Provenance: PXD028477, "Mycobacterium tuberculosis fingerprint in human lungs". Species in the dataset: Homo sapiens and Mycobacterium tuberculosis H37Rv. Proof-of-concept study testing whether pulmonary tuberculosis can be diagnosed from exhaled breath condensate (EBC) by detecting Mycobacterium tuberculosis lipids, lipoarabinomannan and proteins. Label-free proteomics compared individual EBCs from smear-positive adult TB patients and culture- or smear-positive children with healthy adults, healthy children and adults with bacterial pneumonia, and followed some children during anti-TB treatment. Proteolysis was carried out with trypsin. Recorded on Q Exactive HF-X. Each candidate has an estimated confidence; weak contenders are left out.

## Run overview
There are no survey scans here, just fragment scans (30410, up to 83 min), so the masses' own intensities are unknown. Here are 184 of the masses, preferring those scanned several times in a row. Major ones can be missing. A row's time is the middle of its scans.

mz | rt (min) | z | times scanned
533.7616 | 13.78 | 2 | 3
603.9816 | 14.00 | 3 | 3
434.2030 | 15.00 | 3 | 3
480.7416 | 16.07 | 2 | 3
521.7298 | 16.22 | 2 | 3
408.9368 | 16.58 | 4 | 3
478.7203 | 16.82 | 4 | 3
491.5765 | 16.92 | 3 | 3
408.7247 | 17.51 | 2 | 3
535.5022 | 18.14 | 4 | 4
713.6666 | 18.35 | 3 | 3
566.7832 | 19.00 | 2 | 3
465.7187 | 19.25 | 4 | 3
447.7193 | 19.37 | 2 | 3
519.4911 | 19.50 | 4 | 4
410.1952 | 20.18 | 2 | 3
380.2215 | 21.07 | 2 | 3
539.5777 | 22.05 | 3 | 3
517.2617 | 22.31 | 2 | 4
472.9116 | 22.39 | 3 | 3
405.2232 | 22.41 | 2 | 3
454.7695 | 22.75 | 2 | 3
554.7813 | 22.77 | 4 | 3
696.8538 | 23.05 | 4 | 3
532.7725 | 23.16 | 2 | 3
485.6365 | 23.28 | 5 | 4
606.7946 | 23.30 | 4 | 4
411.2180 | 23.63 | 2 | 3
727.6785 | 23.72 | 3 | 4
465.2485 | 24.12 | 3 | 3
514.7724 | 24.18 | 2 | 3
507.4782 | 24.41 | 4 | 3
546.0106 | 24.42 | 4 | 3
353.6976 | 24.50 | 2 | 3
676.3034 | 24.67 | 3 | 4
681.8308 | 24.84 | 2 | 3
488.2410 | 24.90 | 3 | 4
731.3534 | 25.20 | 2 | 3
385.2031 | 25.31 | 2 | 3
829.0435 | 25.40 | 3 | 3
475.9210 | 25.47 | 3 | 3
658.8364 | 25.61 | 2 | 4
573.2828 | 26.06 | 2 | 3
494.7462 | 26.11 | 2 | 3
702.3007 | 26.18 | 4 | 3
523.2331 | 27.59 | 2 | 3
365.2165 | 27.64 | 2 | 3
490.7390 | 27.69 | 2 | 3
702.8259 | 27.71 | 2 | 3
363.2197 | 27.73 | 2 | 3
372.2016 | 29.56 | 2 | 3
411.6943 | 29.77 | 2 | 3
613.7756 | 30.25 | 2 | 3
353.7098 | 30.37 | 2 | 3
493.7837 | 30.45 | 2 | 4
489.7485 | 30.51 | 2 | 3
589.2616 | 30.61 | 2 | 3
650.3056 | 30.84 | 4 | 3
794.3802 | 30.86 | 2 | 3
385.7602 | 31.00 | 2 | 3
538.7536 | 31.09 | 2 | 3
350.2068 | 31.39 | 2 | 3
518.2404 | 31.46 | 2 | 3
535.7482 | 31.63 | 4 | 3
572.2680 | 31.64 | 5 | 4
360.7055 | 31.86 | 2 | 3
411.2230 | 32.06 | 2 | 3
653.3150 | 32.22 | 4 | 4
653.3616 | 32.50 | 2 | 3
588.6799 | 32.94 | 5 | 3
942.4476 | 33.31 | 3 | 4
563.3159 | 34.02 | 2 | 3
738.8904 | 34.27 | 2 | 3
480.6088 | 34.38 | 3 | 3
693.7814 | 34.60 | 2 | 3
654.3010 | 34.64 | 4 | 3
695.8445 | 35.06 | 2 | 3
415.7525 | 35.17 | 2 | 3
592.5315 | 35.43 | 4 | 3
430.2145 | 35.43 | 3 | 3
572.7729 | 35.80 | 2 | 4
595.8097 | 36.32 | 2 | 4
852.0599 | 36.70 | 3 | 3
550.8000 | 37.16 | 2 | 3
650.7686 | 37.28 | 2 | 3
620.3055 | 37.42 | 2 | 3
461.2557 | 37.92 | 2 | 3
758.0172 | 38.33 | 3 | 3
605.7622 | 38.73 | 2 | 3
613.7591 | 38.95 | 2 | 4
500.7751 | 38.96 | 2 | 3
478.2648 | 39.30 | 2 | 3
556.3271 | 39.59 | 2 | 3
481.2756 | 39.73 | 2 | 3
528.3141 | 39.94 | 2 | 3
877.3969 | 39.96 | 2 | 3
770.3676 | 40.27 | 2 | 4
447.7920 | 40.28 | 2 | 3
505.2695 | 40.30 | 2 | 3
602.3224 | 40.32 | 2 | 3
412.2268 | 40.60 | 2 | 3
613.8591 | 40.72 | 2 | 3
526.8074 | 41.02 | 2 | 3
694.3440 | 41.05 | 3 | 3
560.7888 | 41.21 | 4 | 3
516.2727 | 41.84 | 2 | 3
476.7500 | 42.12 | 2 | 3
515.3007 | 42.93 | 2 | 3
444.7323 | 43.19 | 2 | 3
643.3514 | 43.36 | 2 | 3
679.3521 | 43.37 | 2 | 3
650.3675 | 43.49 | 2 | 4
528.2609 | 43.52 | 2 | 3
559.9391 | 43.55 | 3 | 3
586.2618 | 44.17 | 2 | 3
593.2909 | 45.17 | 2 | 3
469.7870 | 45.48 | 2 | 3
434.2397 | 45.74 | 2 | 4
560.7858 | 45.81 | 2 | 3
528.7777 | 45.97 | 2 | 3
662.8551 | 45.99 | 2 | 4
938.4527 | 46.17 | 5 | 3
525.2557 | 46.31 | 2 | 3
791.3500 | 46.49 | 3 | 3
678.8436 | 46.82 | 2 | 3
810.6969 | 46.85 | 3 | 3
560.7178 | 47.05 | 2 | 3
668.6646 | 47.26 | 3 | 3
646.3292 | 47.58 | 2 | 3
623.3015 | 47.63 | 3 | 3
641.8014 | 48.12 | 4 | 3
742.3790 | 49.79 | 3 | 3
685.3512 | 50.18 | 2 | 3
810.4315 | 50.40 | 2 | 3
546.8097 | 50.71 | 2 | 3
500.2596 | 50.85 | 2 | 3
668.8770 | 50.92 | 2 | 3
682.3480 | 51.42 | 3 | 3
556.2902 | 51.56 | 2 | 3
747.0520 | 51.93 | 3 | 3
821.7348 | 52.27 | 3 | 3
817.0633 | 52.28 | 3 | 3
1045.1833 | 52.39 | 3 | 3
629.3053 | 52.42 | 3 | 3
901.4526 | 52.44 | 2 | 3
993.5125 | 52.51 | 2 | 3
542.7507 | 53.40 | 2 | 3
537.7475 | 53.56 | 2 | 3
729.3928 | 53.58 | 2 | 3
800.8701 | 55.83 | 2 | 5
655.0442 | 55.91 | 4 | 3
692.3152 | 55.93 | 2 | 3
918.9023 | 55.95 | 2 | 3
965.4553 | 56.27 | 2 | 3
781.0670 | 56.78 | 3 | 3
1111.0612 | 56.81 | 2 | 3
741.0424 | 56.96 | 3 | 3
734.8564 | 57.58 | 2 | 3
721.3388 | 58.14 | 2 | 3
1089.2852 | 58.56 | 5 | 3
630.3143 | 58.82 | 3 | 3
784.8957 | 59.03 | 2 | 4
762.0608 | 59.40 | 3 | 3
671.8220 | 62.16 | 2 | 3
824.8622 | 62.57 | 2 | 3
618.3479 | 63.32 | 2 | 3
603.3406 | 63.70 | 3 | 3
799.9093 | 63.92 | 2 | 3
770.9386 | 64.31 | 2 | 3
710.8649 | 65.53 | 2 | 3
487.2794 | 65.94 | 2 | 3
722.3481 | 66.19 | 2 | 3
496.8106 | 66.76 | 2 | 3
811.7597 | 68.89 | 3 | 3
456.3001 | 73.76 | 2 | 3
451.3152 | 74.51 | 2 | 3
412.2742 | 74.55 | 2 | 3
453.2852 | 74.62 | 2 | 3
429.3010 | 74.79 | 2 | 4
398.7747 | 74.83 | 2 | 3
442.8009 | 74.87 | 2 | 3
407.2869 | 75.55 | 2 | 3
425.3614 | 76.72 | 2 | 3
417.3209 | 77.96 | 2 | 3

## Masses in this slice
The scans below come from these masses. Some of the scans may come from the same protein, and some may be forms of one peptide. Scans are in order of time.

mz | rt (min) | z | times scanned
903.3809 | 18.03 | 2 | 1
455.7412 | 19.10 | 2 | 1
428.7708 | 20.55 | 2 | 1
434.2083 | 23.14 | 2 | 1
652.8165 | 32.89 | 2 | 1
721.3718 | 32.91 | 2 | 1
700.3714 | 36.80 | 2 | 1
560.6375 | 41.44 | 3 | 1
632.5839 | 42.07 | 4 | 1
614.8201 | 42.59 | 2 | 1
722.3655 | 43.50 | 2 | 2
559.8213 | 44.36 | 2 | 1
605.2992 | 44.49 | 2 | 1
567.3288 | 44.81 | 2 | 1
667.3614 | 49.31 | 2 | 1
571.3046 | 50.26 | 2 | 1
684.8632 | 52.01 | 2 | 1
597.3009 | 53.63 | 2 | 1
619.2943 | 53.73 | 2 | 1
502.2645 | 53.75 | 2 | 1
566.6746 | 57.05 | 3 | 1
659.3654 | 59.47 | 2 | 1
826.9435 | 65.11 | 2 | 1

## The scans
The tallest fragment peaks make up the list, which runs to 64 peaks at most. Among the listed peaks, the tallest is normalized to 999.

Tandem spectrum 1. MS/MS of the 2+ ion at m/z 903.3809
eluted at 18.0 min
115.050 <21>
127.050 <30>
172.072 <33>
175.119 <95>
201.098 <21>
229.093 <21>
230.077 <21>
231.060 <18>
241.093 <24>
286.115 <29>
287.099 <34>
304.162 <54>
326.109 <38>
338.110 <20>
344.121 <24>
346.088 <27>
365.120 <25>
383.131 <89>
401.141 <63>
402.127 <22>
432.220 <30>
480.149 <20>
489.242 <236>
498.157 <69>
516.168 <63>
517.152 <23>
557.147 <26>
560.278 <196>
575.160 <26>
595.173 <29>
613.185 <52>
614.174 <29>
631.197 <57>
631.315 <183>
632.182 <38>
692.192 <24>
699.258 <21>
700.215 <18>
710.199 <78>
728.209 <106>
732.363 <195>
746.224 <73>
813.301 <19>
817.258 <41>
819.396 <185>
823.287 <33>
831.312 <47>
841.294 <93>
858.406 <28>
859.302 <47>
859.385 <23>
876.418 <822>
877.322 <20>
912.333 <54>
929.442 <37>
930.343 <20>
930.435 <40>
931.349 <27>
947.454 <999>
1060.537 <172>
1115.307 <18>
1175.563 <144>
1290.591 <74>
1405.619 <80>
Labelled peaks: 175.12 [y1 +R], 304.16 [y2 +E], 432.22 [y3 +Q], 489.24 [y4 +G], 560.28 [y5 +A], 631.32 [y6 +A], 732.36 [y7 +T], 819.40 [y8 +S], 876.42 [y9 +G], 947.45 [y10 +A], 1060.54 [y11 +I], 1175.56 [y12 +D], 1290.59 [y13 +D], 1405.62 [y14 +D], 115.05 [b2 +GG], 172.07 [b3 +G], 229.09 [b4 +G], 286.12 [b5 +G], 401.14 [b6 +D], 516.17 [b7 +D], 631.20 [b8 +D], 746.22 [b9 +D], 859.30 [b10 +I], 930.34 [b11 +A], 858.41 [y9-H2O], 859.39 [y9-NH3], 929.44 [y10-H2O], 930.44 [y10-NH3], 383.13 [b6-H2O], 498.16 [b7-H2O], 613.19 [b8-H2O], 728.21 [b9-H2O], 841.29 [b10-H2O], 912.33 [b11-H2O], 201.10 [a4], 831.31 [a10], 230.08 [internal GGD], 231.06 [internal DD], 287.10 [internal GGGD], 346.09 [internal DDD]
Peptide: GGGGGDDDDIAGSTAAGQER
Confidence: 99%
Protein: Prokaryotic ubiquitin-like protein Pup (pup, P9WHN5)

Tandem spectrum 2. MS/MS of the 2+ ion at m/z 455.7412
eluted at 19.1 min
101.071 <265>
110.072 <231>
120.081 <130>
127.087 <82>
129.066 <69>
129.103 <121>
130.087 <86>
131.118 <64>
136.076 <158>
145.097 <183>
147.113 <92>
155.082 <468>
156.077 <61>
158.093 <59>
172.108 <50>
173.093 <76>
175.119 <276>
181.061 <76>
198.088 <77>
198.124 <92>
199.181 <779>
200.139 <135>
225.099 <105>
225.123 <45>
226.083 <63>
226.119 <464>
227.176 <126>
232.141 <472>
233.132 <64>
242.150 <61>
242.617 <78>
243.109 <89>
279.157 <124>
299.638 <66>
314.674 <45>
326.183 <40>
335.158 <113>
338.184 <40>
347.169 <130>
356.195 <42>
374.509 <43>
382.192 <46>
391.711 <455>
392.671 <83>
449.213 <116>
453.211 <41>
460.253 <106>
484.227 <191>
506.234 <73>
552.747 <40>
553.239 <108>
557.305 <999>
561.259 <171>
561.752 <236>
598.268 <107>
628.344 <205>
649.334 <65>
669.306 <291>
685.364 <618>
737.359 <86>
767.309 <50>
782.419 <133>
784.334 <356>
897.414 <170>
Labelled peaks: 175.12 [y1 +R], 460.25 [y4 +GLD], 557.31 [y5 +P], 279.16 [y5++], 628.34 [y6 +A], 314.67 [y6++], 685.36 [y7 +G], 782.42 [y8 +P], 391.71 [y8++], 129.07 [b2 +GA], 226.12 [b3 +P], 158.09 [y1-NH3], 101.07 [a2], 198.12 [a3]
Peptide: GAPGAPGLDR
Confidence: 99%
Protein: Mycoketide-CoA synthase (pks12, I6XD69)
Probable second peptide in the scan: LIQNLDANHDGR, 3+, precursor 455.90. Ions: 227.18 [b2], 232.14 [y2], 347.17 [y3], 484.23 [y4], 598.27 [y5], 669.31 [y6], 784.33 [y7], 897.41 [y8]

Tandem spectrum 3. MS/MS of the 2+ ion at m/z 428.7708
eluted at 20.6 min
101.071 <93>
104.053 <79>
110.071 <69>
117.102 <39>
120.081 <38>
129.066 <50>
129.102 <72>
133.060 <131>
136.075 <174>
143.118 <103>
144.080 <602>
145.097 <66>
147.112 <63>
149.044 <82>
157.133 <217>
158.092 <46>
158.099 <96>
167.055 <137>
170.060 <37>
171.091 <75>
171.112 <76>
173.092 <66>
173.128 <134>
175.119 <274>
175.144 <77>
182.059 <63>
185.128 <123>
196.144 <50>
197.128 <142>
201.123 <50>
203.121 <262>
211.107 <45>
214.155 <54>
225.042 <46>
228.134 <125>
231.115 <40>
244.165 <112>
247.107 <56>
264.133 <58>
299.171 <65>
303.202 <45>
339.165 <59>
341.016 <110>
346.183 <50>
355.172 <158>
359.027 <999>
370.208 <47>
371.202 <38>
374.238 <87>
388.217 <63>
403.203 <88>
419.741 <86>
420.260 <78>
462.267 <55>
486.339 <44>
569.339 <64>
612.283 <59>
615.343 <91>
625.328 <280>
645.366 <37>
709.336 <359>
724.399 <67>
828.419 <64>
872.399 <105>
Labelled peaks: 175.12 [y1 +R], 486.34 [y4 +VVL], 371.20 [b3 +RVD], 569.34 [b5 +VV], 158.09 [y1-NH3], 420.26 [precursor-NH3++]
Peptide: RVDVVLR
Confidence: 90%
Protein: Mycoketide-CoA synthase (pks12, I6XD69) (or a close relative)

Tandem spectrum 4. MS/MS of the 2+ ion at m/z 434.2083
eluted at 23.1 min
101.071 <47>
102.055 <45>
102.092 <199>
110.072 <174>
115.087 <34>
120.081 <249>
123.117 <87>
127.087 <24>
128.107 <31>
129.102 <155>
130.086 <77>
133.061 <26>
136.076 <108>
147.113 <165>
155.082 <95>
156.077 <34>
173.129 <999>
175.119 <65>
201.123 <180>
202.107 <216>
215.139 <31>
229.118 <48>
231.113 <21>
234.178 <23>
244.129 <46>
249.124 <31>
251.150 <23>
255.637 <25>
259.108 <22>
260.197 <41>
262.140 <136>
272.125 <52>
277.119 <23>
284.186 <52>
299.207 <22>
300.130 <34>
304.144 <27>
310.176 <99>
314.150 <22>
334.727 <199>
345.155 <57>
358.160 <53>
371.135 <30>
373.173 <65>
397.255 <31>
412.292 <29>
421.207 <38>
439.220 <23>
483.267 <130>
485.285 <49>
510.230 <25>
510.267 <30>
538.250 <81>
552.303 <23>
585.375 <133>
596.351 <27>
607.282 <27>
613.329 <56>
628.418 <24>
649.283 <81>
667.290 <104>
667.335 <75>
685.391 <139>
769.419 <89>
Labelled peaks: 147.11 [y1 +K], 262.14 [y2 +D], 538.25 [y4 +FE], 667.29 [y5 +E], 201.12 [b2 +SL], 129.10 [y1-H2O], 130.09 [y1-NH3], 244.13 [y2-H2O], 373.17 [y3-H2O], 649.28 [y5-H2O], 173.13 [a2], 249.12 [internal EF-CO], 259.11 [internal EF-H2O], 277.12 [internal EF], 102.06 [immonium E], 120.08 [immonium F]
Peptide: SLEFEDK
Confidence: 95%
Protein: Mycoketide-CoA synthase (pks12, I6XD69)

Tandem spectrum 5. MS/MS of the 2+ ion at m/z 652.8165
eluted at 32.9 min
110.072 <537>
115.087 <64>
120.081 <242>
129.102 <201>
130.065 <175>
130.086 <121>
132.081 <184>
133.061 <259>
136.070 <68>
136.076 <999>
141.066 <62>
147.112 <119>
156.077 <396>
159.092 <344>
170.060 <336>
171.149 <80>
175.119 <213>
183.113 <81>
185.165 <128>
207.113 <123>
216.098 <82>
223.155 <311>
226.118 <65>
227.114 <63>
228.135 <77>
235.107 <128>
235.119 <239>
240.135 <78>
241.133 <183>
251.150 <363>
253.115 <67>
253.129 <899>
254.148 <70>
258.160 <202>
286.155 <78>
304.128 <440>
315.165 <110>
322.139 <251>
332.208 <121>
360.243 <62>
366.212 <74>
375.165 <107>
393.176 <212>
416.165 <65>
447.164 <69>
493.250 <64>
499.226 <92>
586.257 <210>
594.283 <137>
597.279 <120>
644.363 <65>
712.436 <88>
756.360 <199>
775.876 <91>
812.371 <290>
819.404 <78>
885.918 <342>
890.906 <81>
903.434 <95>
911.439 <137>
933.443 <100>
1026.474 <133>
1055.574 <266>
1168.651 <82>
Labelled peaks: 156.08 [y1 +H], 227.11 [y2 +A], 499.23 [y5 +GTN], 586.26 [y6 +S], 756.36 [y8 +GI], 903.43 [y9 +F], 228.14 [b3 +AGV], 315.17 [b4 +S], 110.07 [immonium H], 120.08 [immonium F]
Peptide: AGVSSFGISGTNAH
Confidence: 95%
Protein: Mycoketide-CoA synthase (pks12, I6XD69)

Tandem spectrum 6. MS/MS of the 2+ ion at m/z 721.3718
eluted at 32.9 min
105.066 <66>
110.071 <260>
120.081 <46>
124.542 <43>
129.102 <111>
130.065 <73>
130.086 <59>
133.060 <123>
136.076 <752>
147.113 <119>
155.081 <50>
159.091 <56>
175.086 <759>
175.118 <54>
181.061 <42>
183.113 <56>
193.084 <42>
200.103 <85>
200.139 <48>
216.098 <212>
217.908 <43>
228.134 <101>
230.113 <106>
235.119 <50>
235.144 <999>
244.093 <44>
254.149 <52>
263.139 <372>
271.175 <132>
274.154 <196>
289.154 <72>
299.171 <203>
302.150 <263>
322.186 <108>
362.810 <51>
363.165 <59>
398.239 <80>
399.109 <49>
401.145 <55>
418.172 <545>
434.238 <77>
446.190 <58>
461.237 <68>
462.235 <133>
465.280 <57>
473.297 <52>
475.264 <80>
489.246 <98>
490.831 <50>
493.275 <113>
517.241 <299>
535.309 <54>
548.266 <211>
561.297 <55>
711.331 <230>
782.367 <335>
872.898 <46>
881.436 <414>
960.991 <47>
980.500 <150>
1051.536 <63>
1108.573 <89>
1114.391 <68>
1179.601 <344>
Labelled peaks: 147.11 [y1 +K], 461.24 [y4 +NEA], 548.27 [y5 +S], 711.33 [y6 +Y], 782.37 [y7 +A], 881.44 [y8 +V], 980.50 [y9 +V], 1051.54 [y10 +A], 1108.57 [y11 +G], 1179.60 [y12 +A], 263.14 [b2 +YV], 462.24 [b5 +AGA], 561.30 [b6 +V], 129.10 [y1-H2O], 130.09 [y1-NH3], 200.14 [y2-H2O], 235.14 [a2], 434.24 [a5], 200.10 [internal AGA], 216.10 [internal NE-CO], 228.13 [internal VAG], 244.09 [internal NE], 299.17 [internal VAGA], 136.08 [immonium Y]
Peptide: YVAGAVVAYSNEAK
Confidence: 99%
Protein: CinA-like protein (cinA, P9WPE3)

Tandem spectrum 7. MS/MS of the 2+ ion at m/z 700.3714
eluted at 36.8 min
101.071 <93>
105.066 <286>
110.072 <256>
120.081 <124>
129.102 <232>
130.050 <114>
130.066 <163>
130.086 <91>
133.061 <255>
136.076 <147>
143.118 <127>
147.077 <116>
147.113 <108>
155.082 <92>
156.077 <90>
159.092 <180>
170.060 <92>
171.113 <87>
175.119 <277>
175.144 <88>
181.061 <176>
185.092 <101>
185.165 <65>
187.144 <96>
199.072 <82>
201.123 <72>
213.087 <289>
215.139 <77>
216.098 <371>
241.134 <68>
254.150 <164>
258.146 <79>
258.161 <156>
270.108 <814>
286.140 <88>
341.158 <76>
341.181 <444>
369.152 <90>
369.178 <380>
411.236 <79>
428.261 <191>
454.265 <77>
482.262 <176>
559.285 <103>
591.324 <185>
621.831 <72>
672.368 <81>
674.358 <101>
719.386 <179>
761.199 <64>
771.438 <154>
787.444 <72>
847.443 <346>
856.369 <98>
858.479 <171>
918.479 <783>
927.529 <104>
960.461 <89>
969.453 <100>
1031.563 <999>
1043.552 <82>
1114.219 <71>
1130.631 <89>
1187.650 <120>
Labelled peaks: 175.12 [y1 +R], 428.26 [y4 +PGV], 591.32 [y5 +Y], 719.39 [y6 +Q], 847.44 [y7 +Q], 918.48 [y8 +A], 1031.56 [y9 +I], 1130.63 [y10 +V], 1187.65 [y11 +G], 213.09 [b2 +DP], 270.11 [b3 +G], 369.18 [b4 +V], 482.26 [b5 +I], 411.24 [y4-NH3], 185.09 [a2], 341.18 [a4], 454.27 [a5], 155.08 [internal PG], 254.15 [internal PGV], 101.07 [immonium Q], 136.08 [immonium Y]
Peptide: DPGVIAQQYPGVR
Confidence: 99%
Protein: Mycoketide-CoA synthase (pks12, I6XD69)

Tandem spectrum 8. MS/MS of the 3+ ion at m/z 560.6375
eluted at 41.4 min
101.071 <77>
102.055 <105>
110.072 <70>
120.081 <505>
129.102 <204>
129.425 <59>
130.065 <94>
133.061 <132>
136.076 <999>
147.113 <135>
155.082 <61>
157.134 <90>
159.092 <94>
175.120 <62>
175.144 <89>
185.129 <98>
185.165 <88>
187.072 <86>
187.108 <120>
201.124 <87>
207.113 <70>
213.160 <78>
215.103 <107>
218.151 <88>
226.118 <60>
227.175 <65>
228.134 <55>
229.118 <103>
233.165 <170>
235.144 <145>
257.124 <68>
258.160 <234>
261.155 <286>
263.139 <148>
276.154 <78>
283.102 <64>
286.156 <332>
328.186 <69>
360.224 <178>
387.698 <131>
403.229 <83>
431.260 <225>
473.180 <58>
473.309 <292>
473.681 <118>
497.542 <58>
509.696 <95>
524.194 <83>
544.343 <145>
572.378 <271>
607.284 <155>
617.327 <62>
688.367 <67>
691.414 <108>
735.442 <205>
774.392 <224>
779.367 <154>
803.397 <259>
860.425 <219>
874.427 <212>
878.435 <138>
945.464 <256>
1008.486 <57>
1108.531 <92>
Labelled peaks: 147.11 [y1 +K], 261.16 [y2 +N], 360.22 [y3 +V], 473.31 [y4 +I], 572.38 [y5 +V], 735.44 [y6 +Y], 617.33 [b5], 688.37 [b6 +A], 803.40 [b7 +D], 874.43 [b8 +A], 945.46 [b9 +A], 1108.53 [b10 +Y], 129.10 [y1-H2O], 102.06 [immonium E], 136.08 [immonium Y]
Peptide: KPEVYADAAYVIVNK
Confidence: 99%
Protein: Possible iron-regulated short-chain dehydrogenase/reductase (Rv3224, O05842)

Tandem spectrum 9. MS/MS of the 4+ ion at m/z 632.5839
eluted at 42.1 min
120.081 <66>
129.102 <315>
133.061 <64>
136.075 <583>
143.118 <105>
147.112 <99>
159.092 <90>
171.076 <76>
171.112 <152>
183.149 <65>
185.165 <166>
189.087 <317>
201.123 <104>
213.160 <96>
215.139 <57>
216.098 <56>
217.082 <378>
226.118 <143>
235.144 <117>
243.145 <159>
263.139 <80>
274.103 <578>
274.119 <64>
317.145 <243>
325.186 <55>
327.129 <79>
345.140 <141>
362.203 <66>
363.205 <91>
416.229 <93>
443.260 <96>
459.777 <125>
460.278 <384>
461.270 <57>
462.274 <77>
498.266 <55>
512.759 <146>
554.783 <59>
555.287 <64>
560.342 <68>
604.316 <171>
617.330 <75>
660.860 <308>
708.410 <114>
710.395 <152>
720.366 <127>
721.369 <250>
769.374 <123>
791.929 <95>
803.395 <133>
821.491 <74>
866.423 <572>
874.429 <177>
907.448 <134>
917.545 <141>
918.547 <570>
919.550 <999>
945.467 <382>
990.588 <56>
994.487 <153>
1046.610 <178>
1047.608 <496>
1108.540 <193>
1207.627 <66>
Against scan 8, the neutral mass is about 847.42 Da heavier. Recurring here: that scan's b5, b7, b8, b9, b10 and y1. Shifted by that mass: that scan's y3 to 1207.63 (y11 here).
Labelled peaks: 147.11 [y1 +K], 769.37 [y7], 866.42 [y8 +P], 554.78 [y10++ +NK], 1207.63 [y11 +V], 604.32 [y11++], 660.86 [y12++ +I], 710.40 [y13++ +V], 791.93 [y14++ +Y], 617.33 [b5], 803.40 [b7 +AD], 874.43 [b8 +A], 945.47 [b9 +A], 1108.54 [b10 +Y], 129.10 [y1-H2O], 136.08 [immonium Y], 555.29 [y10++ isotope]
Peptide: KPEVYADAAYVIVNKPATEYTGK
Confidence: 99%
Protein: Possible iron-regulated short-chain dehydrogenase/reductase (Rv3224, O05842)
Probable second peptide in the scan: SEGAPLFVVSQK, 2+, precursor 631.34. Ions: 217.08 [b2], 274.10 [b3], 345.14 [b4], 362.20 [y3], 461.27 [y4], 560.34 [y5], 917.55 [y8]

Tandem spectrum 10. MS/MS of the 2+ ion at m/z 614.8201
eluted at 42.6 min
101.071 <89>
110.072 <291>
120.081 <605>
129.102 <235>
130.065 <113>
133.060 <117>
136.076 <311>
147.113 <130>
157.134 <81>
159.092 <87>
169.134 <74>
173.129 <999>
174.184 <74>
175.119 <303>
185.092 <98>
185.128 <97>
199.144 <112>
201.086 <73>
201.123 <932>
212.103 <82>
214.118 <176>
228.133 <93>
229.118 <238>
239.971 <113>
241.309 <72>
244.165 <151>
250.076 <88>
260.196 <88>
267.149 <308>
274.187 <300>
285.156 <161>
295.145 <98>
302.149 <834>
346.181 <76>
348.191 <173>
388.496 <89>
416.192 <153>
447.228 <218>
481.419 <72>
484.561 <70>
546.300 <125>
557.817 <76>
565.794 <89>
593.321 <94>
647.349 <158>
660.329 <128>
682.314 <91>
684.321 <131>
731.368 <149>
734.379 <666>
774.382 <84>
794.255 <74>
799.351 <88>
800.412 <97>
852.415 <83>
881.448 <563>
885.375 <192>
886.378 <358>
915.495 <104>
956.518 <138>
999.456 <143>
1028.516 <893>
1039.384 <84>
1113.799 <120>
Labelled peaks: 175.12 [y1 +R], 346.18 [y3 +GN], 447.23 [y4 +T], 546.30 [y5 +V], 647.35 [y6 +T], 734.38 [y7 +S], 881.45 [y8 +F], 1028.52 [y9 +F], 201.12 [b2 +TV], 348.19 [b3 +F], 173.13 [a2], 267.15 [internal FF-CO], 295.15 [internal FF], 120.08 [immonium F]
Peptide: TVFFSTVTGNR
Confidence: 99%
Protein: Mycoketide-CoA synthase (pks12, I6XD69)

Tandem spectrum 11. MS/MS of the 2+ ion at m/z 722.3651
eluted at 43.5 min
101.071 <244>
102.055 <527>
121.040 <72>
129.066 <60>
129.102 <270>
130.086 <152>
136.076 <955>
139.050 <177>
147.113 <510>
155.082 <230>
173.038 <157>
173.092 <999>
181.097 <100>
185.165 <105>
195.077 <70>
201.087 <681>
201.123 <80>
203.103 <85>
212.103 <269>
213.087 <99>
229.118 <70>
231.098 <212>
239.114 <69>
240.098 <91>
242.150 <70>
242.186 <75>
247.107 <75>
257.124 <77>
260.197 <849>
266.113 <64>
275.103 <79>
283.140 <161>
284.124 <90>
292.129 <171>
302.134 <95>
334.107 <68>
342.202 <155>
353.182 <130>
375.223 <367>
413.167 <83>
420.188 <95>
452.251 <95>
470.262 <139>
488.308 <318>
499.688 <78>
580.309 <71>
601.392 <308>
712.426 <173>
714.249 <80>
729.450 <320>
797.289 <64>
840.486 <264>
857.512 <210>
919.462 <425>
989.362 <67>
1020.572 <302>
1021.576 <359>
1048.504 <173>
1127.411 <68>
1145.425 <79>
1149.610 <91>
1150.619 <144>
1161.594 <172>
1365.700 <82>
Labelled peaks: 919.46 [y8], 1048.50 [y9 +E], 1161.59 [y10 +I], 212.10 [b2 +NP], 283.14 [b3 +A], 195.08 [b2-NH3], 266.11 [b3-NH3], 102.06 [immonium E]
Peptide: NPAIEPANFDSIR
Confidence: 90%
Protein: CinA-like protein (cinA, P9WPE3)

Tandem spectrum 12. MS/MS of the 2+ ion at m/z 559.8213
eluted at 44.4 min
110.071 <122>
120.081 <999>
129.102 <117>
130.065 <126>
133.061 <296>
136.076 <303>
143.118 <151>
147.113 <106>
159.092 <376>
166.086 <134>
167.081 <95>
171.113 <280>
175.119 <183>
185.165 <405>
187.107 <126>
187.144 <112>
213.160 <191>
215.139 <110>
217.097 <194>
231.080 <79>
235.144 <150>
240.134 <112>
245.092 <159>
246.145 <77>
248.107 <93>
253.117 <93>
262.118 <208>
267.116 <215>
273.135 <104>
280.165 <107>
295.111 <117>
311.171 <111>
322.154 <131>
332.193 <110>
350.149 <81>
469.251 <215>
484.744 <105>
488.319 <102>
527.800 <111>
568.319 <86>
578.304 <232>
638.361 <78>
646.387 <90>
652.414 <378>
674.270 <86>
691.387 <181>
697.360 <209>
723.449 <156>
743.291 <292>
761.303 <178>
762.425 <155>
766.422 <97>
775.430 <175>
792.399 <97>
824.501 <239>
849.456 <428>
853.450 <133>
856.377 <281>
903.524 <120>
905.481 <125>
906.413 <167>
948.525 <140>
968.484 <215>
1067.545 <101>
Labelled peaks: 175.12 [y1 +R], 578.30 [y5], 691.39 [y6 +I], 762.43 [y7 +A], 849.46 [y8 +S], 948.53 [y9 +V], 171.11 [b2 +VA], 143.12 [a2], 120.08 [immonium F]
Peptide: VAVSAIAANFR
Confidence: 95%
Protein: Mycoketide-CoA synthase (pks12, I6XD69)
Probable second peptide in the scan: FNWYVDGVEVHNAK, 3+, precursor 559.94. Ions: 147.11 [y1], 262.12 [b2], 332.19 [y3], 469.25 [y4], 568.32 [y5], 697.36 [y6], 853.45 [y8], 968.48 [y9], 1067.55 [y10]

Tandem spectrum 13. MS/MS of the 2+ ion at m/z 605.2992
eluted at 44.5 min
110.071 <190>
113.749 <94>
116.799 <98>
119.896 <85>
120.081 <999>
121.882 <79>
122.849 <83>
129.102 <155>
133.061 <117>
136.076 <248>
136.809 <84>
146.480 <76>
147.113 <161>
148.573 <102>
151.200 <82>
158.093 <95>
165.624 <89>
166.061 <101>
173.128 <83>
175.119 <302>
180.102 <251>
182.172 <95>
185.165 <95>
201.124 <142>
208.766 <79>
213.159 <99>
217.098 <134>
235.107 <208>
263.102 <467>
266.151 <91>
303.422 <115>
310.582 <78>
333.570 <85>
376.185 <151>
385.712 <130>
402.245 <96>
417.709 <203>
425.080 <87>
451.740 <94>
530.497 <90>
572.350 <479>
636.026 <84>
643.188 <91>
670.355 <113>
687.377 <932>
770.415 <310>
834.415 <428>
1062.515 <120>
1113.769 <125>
Labelled peaks: 175.12 [y1 +R], 402.25 [y3 +QV], 572.35 [y5 +GI], 687.38 [y6 +N[Deamidated]], 834.42 [y7 +M[Oxidation]], 417.71 [y7++], 1062.52 [y9 +DL], 263.10 [b2 +FD], 376.19 [b3 +L], 158.09 [y1-NH3], 670.36 [y6-NH3], 770.42 [y7-CH4SO], 385.71 [y7-CH4SO++], 235.11 [a2], 120.08 [immonium F]
Peptide: FDLM[Oxidation]N[Deamidated]GIQVR
Confidence: 99%
Protein: Possible iron-regulated short-chain dehydrogenase/reductase (Rv3224, O05842)

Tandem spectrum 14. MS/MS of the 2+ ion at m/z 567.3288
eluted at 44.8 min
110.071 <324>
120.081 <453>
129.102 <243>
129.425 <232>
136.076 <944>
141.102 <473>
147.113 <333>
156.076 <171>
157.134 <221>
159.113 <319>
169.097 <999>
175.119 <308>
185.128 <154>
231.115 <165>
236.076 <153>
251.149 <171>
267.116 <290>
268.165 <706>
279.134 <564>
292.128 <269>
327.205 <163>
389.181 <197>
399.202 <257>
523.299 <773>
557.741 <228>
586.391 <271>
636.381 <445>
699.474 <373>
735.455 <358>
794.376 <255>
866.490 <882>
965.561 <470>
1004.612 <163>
Labelled peaks: 175.12 [y1 +R], 523.30 [y5], 636.38 [y6 +L], 735.46 [y7 +V], 866.49 [y8 +M], 965.56 [y9 +V], 169.10 [b2 +PA], 268.17 [b3 +V], 399.20 [b4 +M], 141.10 [a2], 231.12 [internal VM]
Peptide: PAVMVLPGPPR
Confidence: 99%
Protein: CinA-like protein (cinA, P9WPE3)

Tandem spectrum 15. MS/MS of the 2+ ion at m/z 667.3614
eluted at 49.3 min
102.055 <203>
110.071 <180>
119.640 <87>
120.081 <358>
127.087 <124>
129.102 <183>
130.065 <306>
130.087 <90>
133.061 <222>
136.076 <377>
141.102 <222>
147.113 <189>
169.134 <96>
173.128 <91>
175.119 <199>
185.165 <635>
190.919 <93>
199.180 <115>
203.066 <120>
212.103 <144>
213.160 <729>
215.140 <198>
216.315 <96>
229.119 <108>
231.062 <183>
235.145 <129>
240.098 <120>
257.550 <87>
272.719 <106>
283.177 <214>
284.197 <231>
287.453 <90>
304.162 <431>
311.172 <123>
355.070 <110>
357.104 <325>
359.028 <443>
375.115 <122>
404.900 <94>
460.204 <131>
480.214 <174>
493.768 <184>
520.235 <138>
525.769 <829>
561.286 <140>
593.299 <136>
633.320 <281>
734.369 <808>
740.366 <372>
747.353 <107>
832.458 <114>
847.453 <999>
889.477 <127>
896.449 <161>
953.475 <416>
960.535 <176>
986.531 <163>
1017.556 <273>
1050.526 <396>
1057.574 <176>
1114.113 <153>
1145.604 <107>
Labelled peaks: 147.11 [y1 +K], 480.21 [y4 +EM[Oxidation]G], 593.30 [y5 +L], 740.37 [y6 +F], 896.45 [y8 +GV], 953.48 [y9 +G], 1050.53 [y10 +P], 525.77 [y10++], 561.29 [y11++ +A], 213.16 [b2 +LV], 284.20 [b3 +A], 129.10 [y1-H2O], 130.09 [y1-NH3], 832.46 [y8-CH4SO], 889.48 [y9-CH4SO], 986.53 [y10-CH4SO], 493.77 [y10-CH4SO++], 1057.57 [y11-CH4SO], 185.17 [a2], 212.10 [internal PGG], 311.17 [internal PGGV], 102.06 [immonium E], 120.08 [immonium F]
Peptide: LVAPGGVFLEM[Oxidation]GK
Confidence: 99%
Protein: Mycoketide-CoA synthase (pks12, I6XD69)
Probable second peptide in the scan: DDSGLLTLTDER, 2+, precursor 667.83. Ions: 175.12 [y1], 231.06 [b2], 304.16 [y2], 375.12 [b4], 520.24 [y4], 633.32 [y5], 734.37 [y6], 847.45 [y7], 960.54 [y8], 1017.56 [y9]

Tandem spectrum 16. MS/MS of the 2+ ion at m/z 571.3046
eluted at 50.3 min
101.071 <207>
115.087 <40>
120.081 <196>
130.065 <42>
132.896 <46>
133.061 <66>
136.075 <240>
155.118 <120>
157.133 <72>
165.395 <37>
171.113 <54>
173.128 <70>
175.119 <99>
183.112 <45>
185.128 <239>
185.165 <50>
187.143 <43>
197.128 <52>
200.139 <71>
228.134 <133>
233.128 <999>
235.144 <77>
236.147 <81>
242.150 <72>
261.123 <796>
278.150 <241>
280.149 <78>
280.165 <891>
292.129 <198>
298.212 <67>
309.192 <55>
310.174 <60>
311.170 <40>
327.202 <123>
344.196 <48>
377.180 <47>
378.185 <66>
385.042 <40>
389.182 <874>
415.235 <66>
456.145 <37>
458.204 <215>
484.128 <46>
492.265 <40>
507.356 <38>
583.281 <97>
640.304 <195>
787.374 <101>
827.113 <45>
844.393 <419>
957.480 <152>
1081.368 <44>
Labelled peaks: 175.12 [y1 +R], 583.28 [y5], 640.30 [y6 +G], 787.37 [y7 +F], 844.39 [y8 +G], 957.48 [y9 +L], 185.13 [b2 +LA], 298.21 [b3 +L], 157.13 [a2], 120.08 [immonium F]
Peptide: LALGFGSSSFR
Confidence: 99%
Protein: ATP phosphoribosyltransferase (hisG, P9WMN1)

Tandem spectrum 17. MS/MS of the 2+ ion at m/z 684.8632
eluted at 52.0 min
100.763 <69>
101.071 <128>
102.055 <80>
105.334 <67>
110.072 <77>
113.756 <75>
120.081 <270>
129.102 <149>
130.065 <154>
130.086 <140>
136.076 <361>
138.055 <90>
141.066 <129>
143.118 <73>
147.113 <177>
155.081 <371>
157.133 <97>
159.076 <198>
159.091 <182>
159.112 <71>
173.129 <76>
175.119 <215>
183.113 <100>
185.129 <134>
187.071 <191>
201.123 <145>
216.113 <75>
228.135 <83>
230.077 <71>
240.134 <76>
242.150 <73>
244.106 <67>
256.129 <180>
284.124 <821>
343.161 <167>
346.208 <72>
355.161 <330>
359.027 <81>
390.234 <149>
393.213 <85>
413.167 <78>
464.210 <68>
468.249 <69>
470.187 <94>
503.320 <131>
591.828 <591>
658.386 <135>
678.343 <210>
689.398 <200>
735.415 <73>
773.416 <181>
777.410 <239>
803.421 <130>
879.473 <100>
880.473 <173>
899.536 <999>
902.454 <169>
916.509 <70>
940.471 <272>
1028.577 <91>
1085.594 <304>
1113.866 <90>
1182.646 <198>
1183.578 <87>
Labelled peaks: 147.11 [y1 +K], 390.23 [y4 +GSV], 503.32 [y5 +L], 689.40 [y6 +W], 899.54 [y8 +PL], 1028.58 [y9 +E], 1085.59 [y10 +G], 1182.65 [y11 +P], 591.83 [y11++], 187.07 [b2 +GE], 284.12 [b3 +P], 470.19 [b5 +GE], 129.10 [y1-H2O], 130.09 [y1-NH3], 159.08 [a2], 256.13 [a3], 155.08 [internal PG], 413.17 [internal EPGE], 102.06 [immonium E], 159.09 [immonium W]
Peptide: GEPGEPLWLGSVK
Confidence: 99%
Protein: Mycoketide-CoA synthase (pks12, I6XD69)

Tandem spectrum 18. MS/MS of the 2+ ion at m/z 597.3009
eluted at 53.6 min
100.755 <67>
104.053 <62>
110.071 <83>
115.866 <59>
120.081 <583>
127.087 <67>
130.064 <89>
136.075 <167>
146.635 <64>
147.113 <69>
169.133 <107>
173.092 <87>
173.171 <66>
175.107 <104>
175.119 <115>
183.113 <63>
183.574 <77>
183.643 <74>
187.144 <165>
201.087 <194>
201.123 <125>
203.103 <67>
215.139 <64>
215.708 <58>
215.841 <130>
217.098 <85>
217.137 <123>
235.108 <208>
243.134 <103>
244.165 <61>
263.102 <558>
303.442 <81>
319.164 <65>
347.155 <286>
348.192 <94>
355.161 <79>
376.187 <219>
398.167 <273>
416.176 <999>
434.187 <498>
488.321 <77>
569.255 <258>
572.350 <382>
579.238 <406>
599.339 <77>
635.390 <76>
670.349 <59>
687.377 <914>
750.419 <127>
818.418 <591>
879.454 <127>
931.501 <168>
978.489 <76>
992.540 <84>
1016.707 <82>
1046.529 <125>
Compared with scan 13, this peptide measures about 16.00 Da lighter. The peaks in common include scan 13's b2, b3, y1, y5 and y6. Shifted by that mass: that scan's y7 to 818.42, y9 to 1046.53.
Labelled peaks: 175.12 [y1 +R], 572.35 [y5], 687.38 [y6 +N[Deamidated]], 818.42 [y7 +M], 931.50 [y8 +L], 1046.53 [y9 +D], 263.10 [b2 +FD], 376.19 [b3 +L], 670.35 [y6-NH3], 235.11 [a2], 348.19 [a3], 104.05 [immonium M], 120.08 [immonium F]
Peptide: FDLMN[Deamidated]GIQVR
Confidence: 99%
Protein: Possible iron-regulated short-chain dehydrogenase/reductase (Rv3224, O05842)

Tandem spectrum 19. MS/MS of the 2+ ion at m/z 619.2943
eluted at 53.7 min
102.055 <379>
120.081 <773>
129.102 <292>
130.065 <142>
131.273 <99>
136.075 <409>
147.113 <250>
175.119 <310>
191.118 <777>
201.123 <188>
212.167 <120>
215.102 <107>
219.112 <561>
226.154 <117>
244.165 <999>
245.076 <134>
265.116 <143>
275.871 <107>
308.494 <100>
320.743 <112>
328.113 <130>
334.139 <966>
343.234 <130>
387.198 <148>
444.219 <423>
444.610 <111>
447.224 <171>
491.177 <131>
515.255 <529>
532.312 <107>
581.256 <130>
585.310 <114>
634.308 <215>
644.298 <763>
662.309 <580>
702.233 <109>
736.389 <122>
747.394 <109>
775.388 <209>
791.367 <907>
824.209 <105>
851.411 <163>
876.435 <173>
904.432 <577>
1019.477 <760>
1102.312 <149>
Labelled peaks: 175.12 [y1 +R], 387.20 [y3 +PD], 444.22 [y4 +G], 515.26 [y5 +A], 644.30 [y6 +E], 791.37 [y7 +F], 1019.48 [y9 +DL], 219.11 [b2 +AF], 334.14 [b3 +D], 447.22 [b4 +L], 191.12 [a2], 102.06 [immonium E], 120.08 [immonium F]
Peptide: AFDLFEAGPDR
Confidence: 99%
Protein: a variant or close relative of Mycoketide-CoA synthase (pks12, I6XD69)

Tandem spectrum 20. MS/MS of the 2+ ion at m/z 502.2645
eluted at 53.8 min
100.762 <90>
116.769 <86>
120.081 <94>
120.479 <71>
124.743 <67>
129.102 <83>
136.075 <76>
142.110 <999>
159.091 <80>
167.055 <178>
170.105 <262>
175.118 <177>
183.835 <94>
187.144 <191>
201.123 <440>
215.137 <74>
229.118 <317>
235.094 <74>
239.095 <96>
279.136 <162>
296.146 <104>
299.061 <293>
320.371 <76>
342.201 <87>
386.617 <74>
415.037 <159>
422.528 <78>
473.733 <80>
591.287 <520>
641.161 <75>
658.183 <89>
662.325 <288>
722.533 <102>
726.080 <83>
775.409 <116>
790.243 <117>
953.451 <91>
Labelled peaks: 175.12 [y1 +R], 591.29 [y5], 296.15 [y5++], 662.33 [y6 +A], 775.41 [y7 +L], 229.12 [b2 +DL], 342.20 [b3 +L], 201.12 [a2], 120.08 [immonium F]
Peptide: DLLAPFGDR
Confidence: 75%
Protein: Mycoketide-CoA synthase (pks12, I6XD69), if the peptide is right

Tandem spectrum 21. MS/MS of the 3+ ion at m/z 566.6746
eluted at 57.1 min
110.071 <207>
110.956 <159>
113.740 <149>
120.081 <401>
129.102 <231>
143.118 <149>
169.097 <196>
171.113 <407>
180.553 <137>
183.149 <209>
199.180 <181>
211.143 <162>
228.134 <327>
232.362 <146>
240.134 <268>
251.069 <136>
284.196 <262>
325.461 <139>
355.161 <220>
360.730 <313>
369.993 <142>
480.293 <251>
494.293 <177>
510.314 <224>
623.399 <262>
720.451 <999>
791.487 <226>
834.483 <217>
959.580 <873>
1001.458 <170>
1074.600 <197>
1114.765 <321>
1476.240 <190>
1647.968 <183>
Labelled peaks: 510.31 [y4], 623.40 [y5 +I], 720.45 [y6 +P], 360.73 [y6++], 791.49 [y7 +A], 959.58 [y9 +PA], 480.29 [y9++], 1074.60 [y10 +D], 171.11 [b2 +VA], 284.20 [b3 +L], 494.29 [b5-NH3], 143.12 [a2], 169.10 [internal PA], 183.15 [internal PI-CO], 211.14 [internal PI], 228.13 [internal IN], 240.13 [internal PAA], 355.16 [internal DPAA], 110.07 [immonium H]
Peptide: VALINLDPAAPIVVHR
Confidence: 99%
Protein: Deoxyuridine 5'-triphosphate nucleotidohydrolase (dut, P9WNS5)

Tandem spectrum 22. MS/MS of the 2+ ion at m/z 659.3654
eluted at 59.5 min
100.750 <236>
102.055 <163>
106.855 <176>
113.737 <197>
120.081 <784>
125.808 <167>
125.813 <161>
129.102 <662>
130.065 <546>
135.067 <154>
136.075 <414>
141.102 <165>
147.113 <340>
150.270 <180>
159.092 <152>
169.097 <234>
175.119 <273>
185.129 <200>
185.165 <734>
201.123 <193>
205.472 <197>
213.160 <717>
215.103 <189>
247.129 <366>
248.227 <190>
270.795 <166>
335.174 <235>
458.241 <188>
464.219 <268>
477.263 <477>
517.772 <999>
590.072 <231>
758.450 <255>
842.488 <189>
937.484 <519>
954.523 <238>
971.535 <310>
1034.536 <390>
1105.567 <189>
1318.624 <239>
Relative to scan 15, this peptide measures about 15.99 Da lighter. The peaks in common include scan 15's b2 and y1. Moved by the same mass, divided by the ion's charge: that scan's y4 to 464.22, y9 to 937.48, y10 to 1034.54, y10++ to 517.77.
Labelled peaks: 147.11 [y1 +K], 335.17 [y3 +MG], 464.22 [y4 +E], 937.48 [y9], 1034.54 [y10 +P], 517.77 [y10++], 1105.57 [y11 +A], 213.16 [b2 +LV], 129.10 [y1-H2O], 185.17 [a2], 141.10 [internal AP-CO], 169.10 [internal AP], 458.24 [internal PGGVF], 102.06 [immonium E], 120.08 [immonium F]
Peptide: LVAPGGVFLEMGK
Confidence: 99%
Protein: Mycoketide-CoA synthase (pks12, I6XD69)

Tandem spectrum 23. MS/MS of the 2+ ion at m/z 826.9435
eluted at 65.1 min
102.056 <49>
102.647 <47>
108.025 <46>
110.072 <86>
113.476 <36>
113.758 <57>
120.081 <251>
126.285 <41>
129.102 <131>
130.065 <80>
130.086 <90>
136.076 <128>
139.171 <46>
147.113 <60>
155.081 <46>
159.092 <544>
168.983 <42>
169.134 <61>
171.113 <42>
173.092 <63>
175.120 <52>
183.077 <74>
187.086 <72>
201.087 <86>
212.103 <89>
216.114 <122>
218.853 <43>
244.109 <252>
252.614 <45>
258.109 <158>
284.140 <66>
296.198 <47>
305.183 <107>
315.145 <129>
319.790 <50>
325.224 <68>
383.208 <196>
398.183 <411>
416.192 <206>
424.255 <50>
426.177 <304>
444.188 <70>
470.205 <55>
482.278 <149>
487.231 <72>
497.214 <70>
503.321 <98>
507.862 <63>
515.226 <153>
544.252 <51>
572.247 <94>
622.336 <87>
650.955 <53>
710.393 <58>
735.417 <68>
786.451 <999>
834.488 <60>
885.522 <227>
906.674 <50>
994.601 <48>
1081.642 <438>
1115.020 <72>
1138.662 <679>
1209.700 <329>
Labelled peaks: 147.11 [y1 +K], 305.18 [y3 +SA], 503.32 [y5 +VV], 786.45 [y7 +PW], 885.52 [y8 +V], 1081.64 [y10 +PV], 1138.66 [y11 +G], 1209.70 [y12 +A], 201.09 [b2 +EA], 258.11 [b3 +G], 444.19 [b4 +W], 515.23 [b5 +A], 572.25 [b6 +G], 129.10 [y1-H2O], 130.09 [y1-NH3], 183.08 [b2-H2O], 426.18 [b4-H2O], 497.21 [b5-H2O], 102.06 [a1], 173.09 [a2], 416.19 [a4], 487.23 [a5], 544.25 [a6], 155.08 [internal GP], 216.11 [internal GW-CO], 244.11 [internal GW], 284.14 [internal PW], 296.20 [internal PVV], 315.15 [internal AGW], 383.21 [internal VPW], 482.28 [internal VVPW], 159.09 [immonium W]
Peptide: EAGWAGPVVPWVVSAK
Confidence: 99%
Protein: Mycoketide-CoA synthase (pks12, I6XD69)

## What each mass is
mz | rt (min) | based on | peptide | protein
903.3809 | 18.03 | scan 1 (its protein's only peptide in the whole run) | GGGGGDDDDIAGSTAAGQER | pup (rests on one peptide)
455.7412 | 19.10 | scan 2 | GAPGAPGLDR | pks12
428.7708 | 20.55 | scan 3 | RVDVVLR | pks12 (or a close relative)
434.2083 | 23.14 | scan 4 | SLEFEDK | pks12
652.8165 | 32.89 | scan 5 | AGVSSFGISGTNAH | pks12
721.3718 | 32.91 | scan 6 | YVAGAVVAYSNEAK | cinA
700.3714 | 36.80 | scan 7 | DPGVIAQQYPGVR | pks12
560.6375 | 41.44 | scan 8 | KPEVYADAAYVIVNK | Possible iron-regulated short-chain dehydrogenase/reductase (O05842)
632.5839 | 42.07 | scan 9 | KPEVYADAAYVIVNKPATEYTGK | Possible iron-regulated short-chain dehydrogenase/reductase (O05842)
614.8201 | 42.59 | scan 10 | TVFFSTVTGNR | pks12
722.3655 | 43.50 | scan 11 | NPAIEPANFDSIR | cinA
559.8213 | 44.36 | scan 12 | VAVSAIAANFR | pks12
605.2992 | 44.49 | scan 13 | FDLM[Oxidation]N[Deamidated]GIQVR | Possible iron-regulated short-chain dehydrogenase/reductase (O05842)
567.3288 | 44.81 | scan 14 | PAVMVLPGPPR | cinA
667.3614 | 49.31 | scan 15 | LVAPGGVFLEM[Oxidation]GK | pks12
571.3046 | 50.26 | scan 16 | LALGFGSSSFR | hisG
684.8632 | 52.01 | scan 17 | GEPGEPLWLGSVK | pks12
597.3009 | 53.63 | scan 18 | FDLMN[Deamidated]GIQVR | Possible iron-regulated short-chain dehydrogenase/reductase (O05842)
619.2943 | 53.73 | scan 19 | AFDLFEAGPDR | a variant or close relative of pks12
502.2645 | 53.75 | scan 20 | DLLAPFGDR (uncertain) | pks12, if the peptide is right
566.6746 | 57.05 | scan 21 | VALINLDPAAPIVVHR | dut
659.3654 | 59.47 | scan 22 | LVAPGGVFLEMGK | pks12
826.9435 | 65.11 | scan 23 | EAGWAGPVVPWVVSAK | pks12

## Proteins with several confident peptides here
- Scans 2, 3, 4, 5, 7, 10, 12, 15, 17, 19, 22 and 23: 11 peptides of Mycoketide-CoA synthase (pks12, I6XD69) or of its close relatives. Scan 20 may belong here too.
- Scans 6, 11 and 14: 3 peptides of CinA-like protein (cinA, P9WPE3). These scans cover residues 115-127, 158-168 and 310-323 of its 430 residues.
- Scans 8, 9, 13 and 18: 3 peptides of Possible iron-regulated short-chain dehydrogenase/reductase (Rv3224, O05842). These scans cover residues 113-122 and 216-238 of its 282 residues.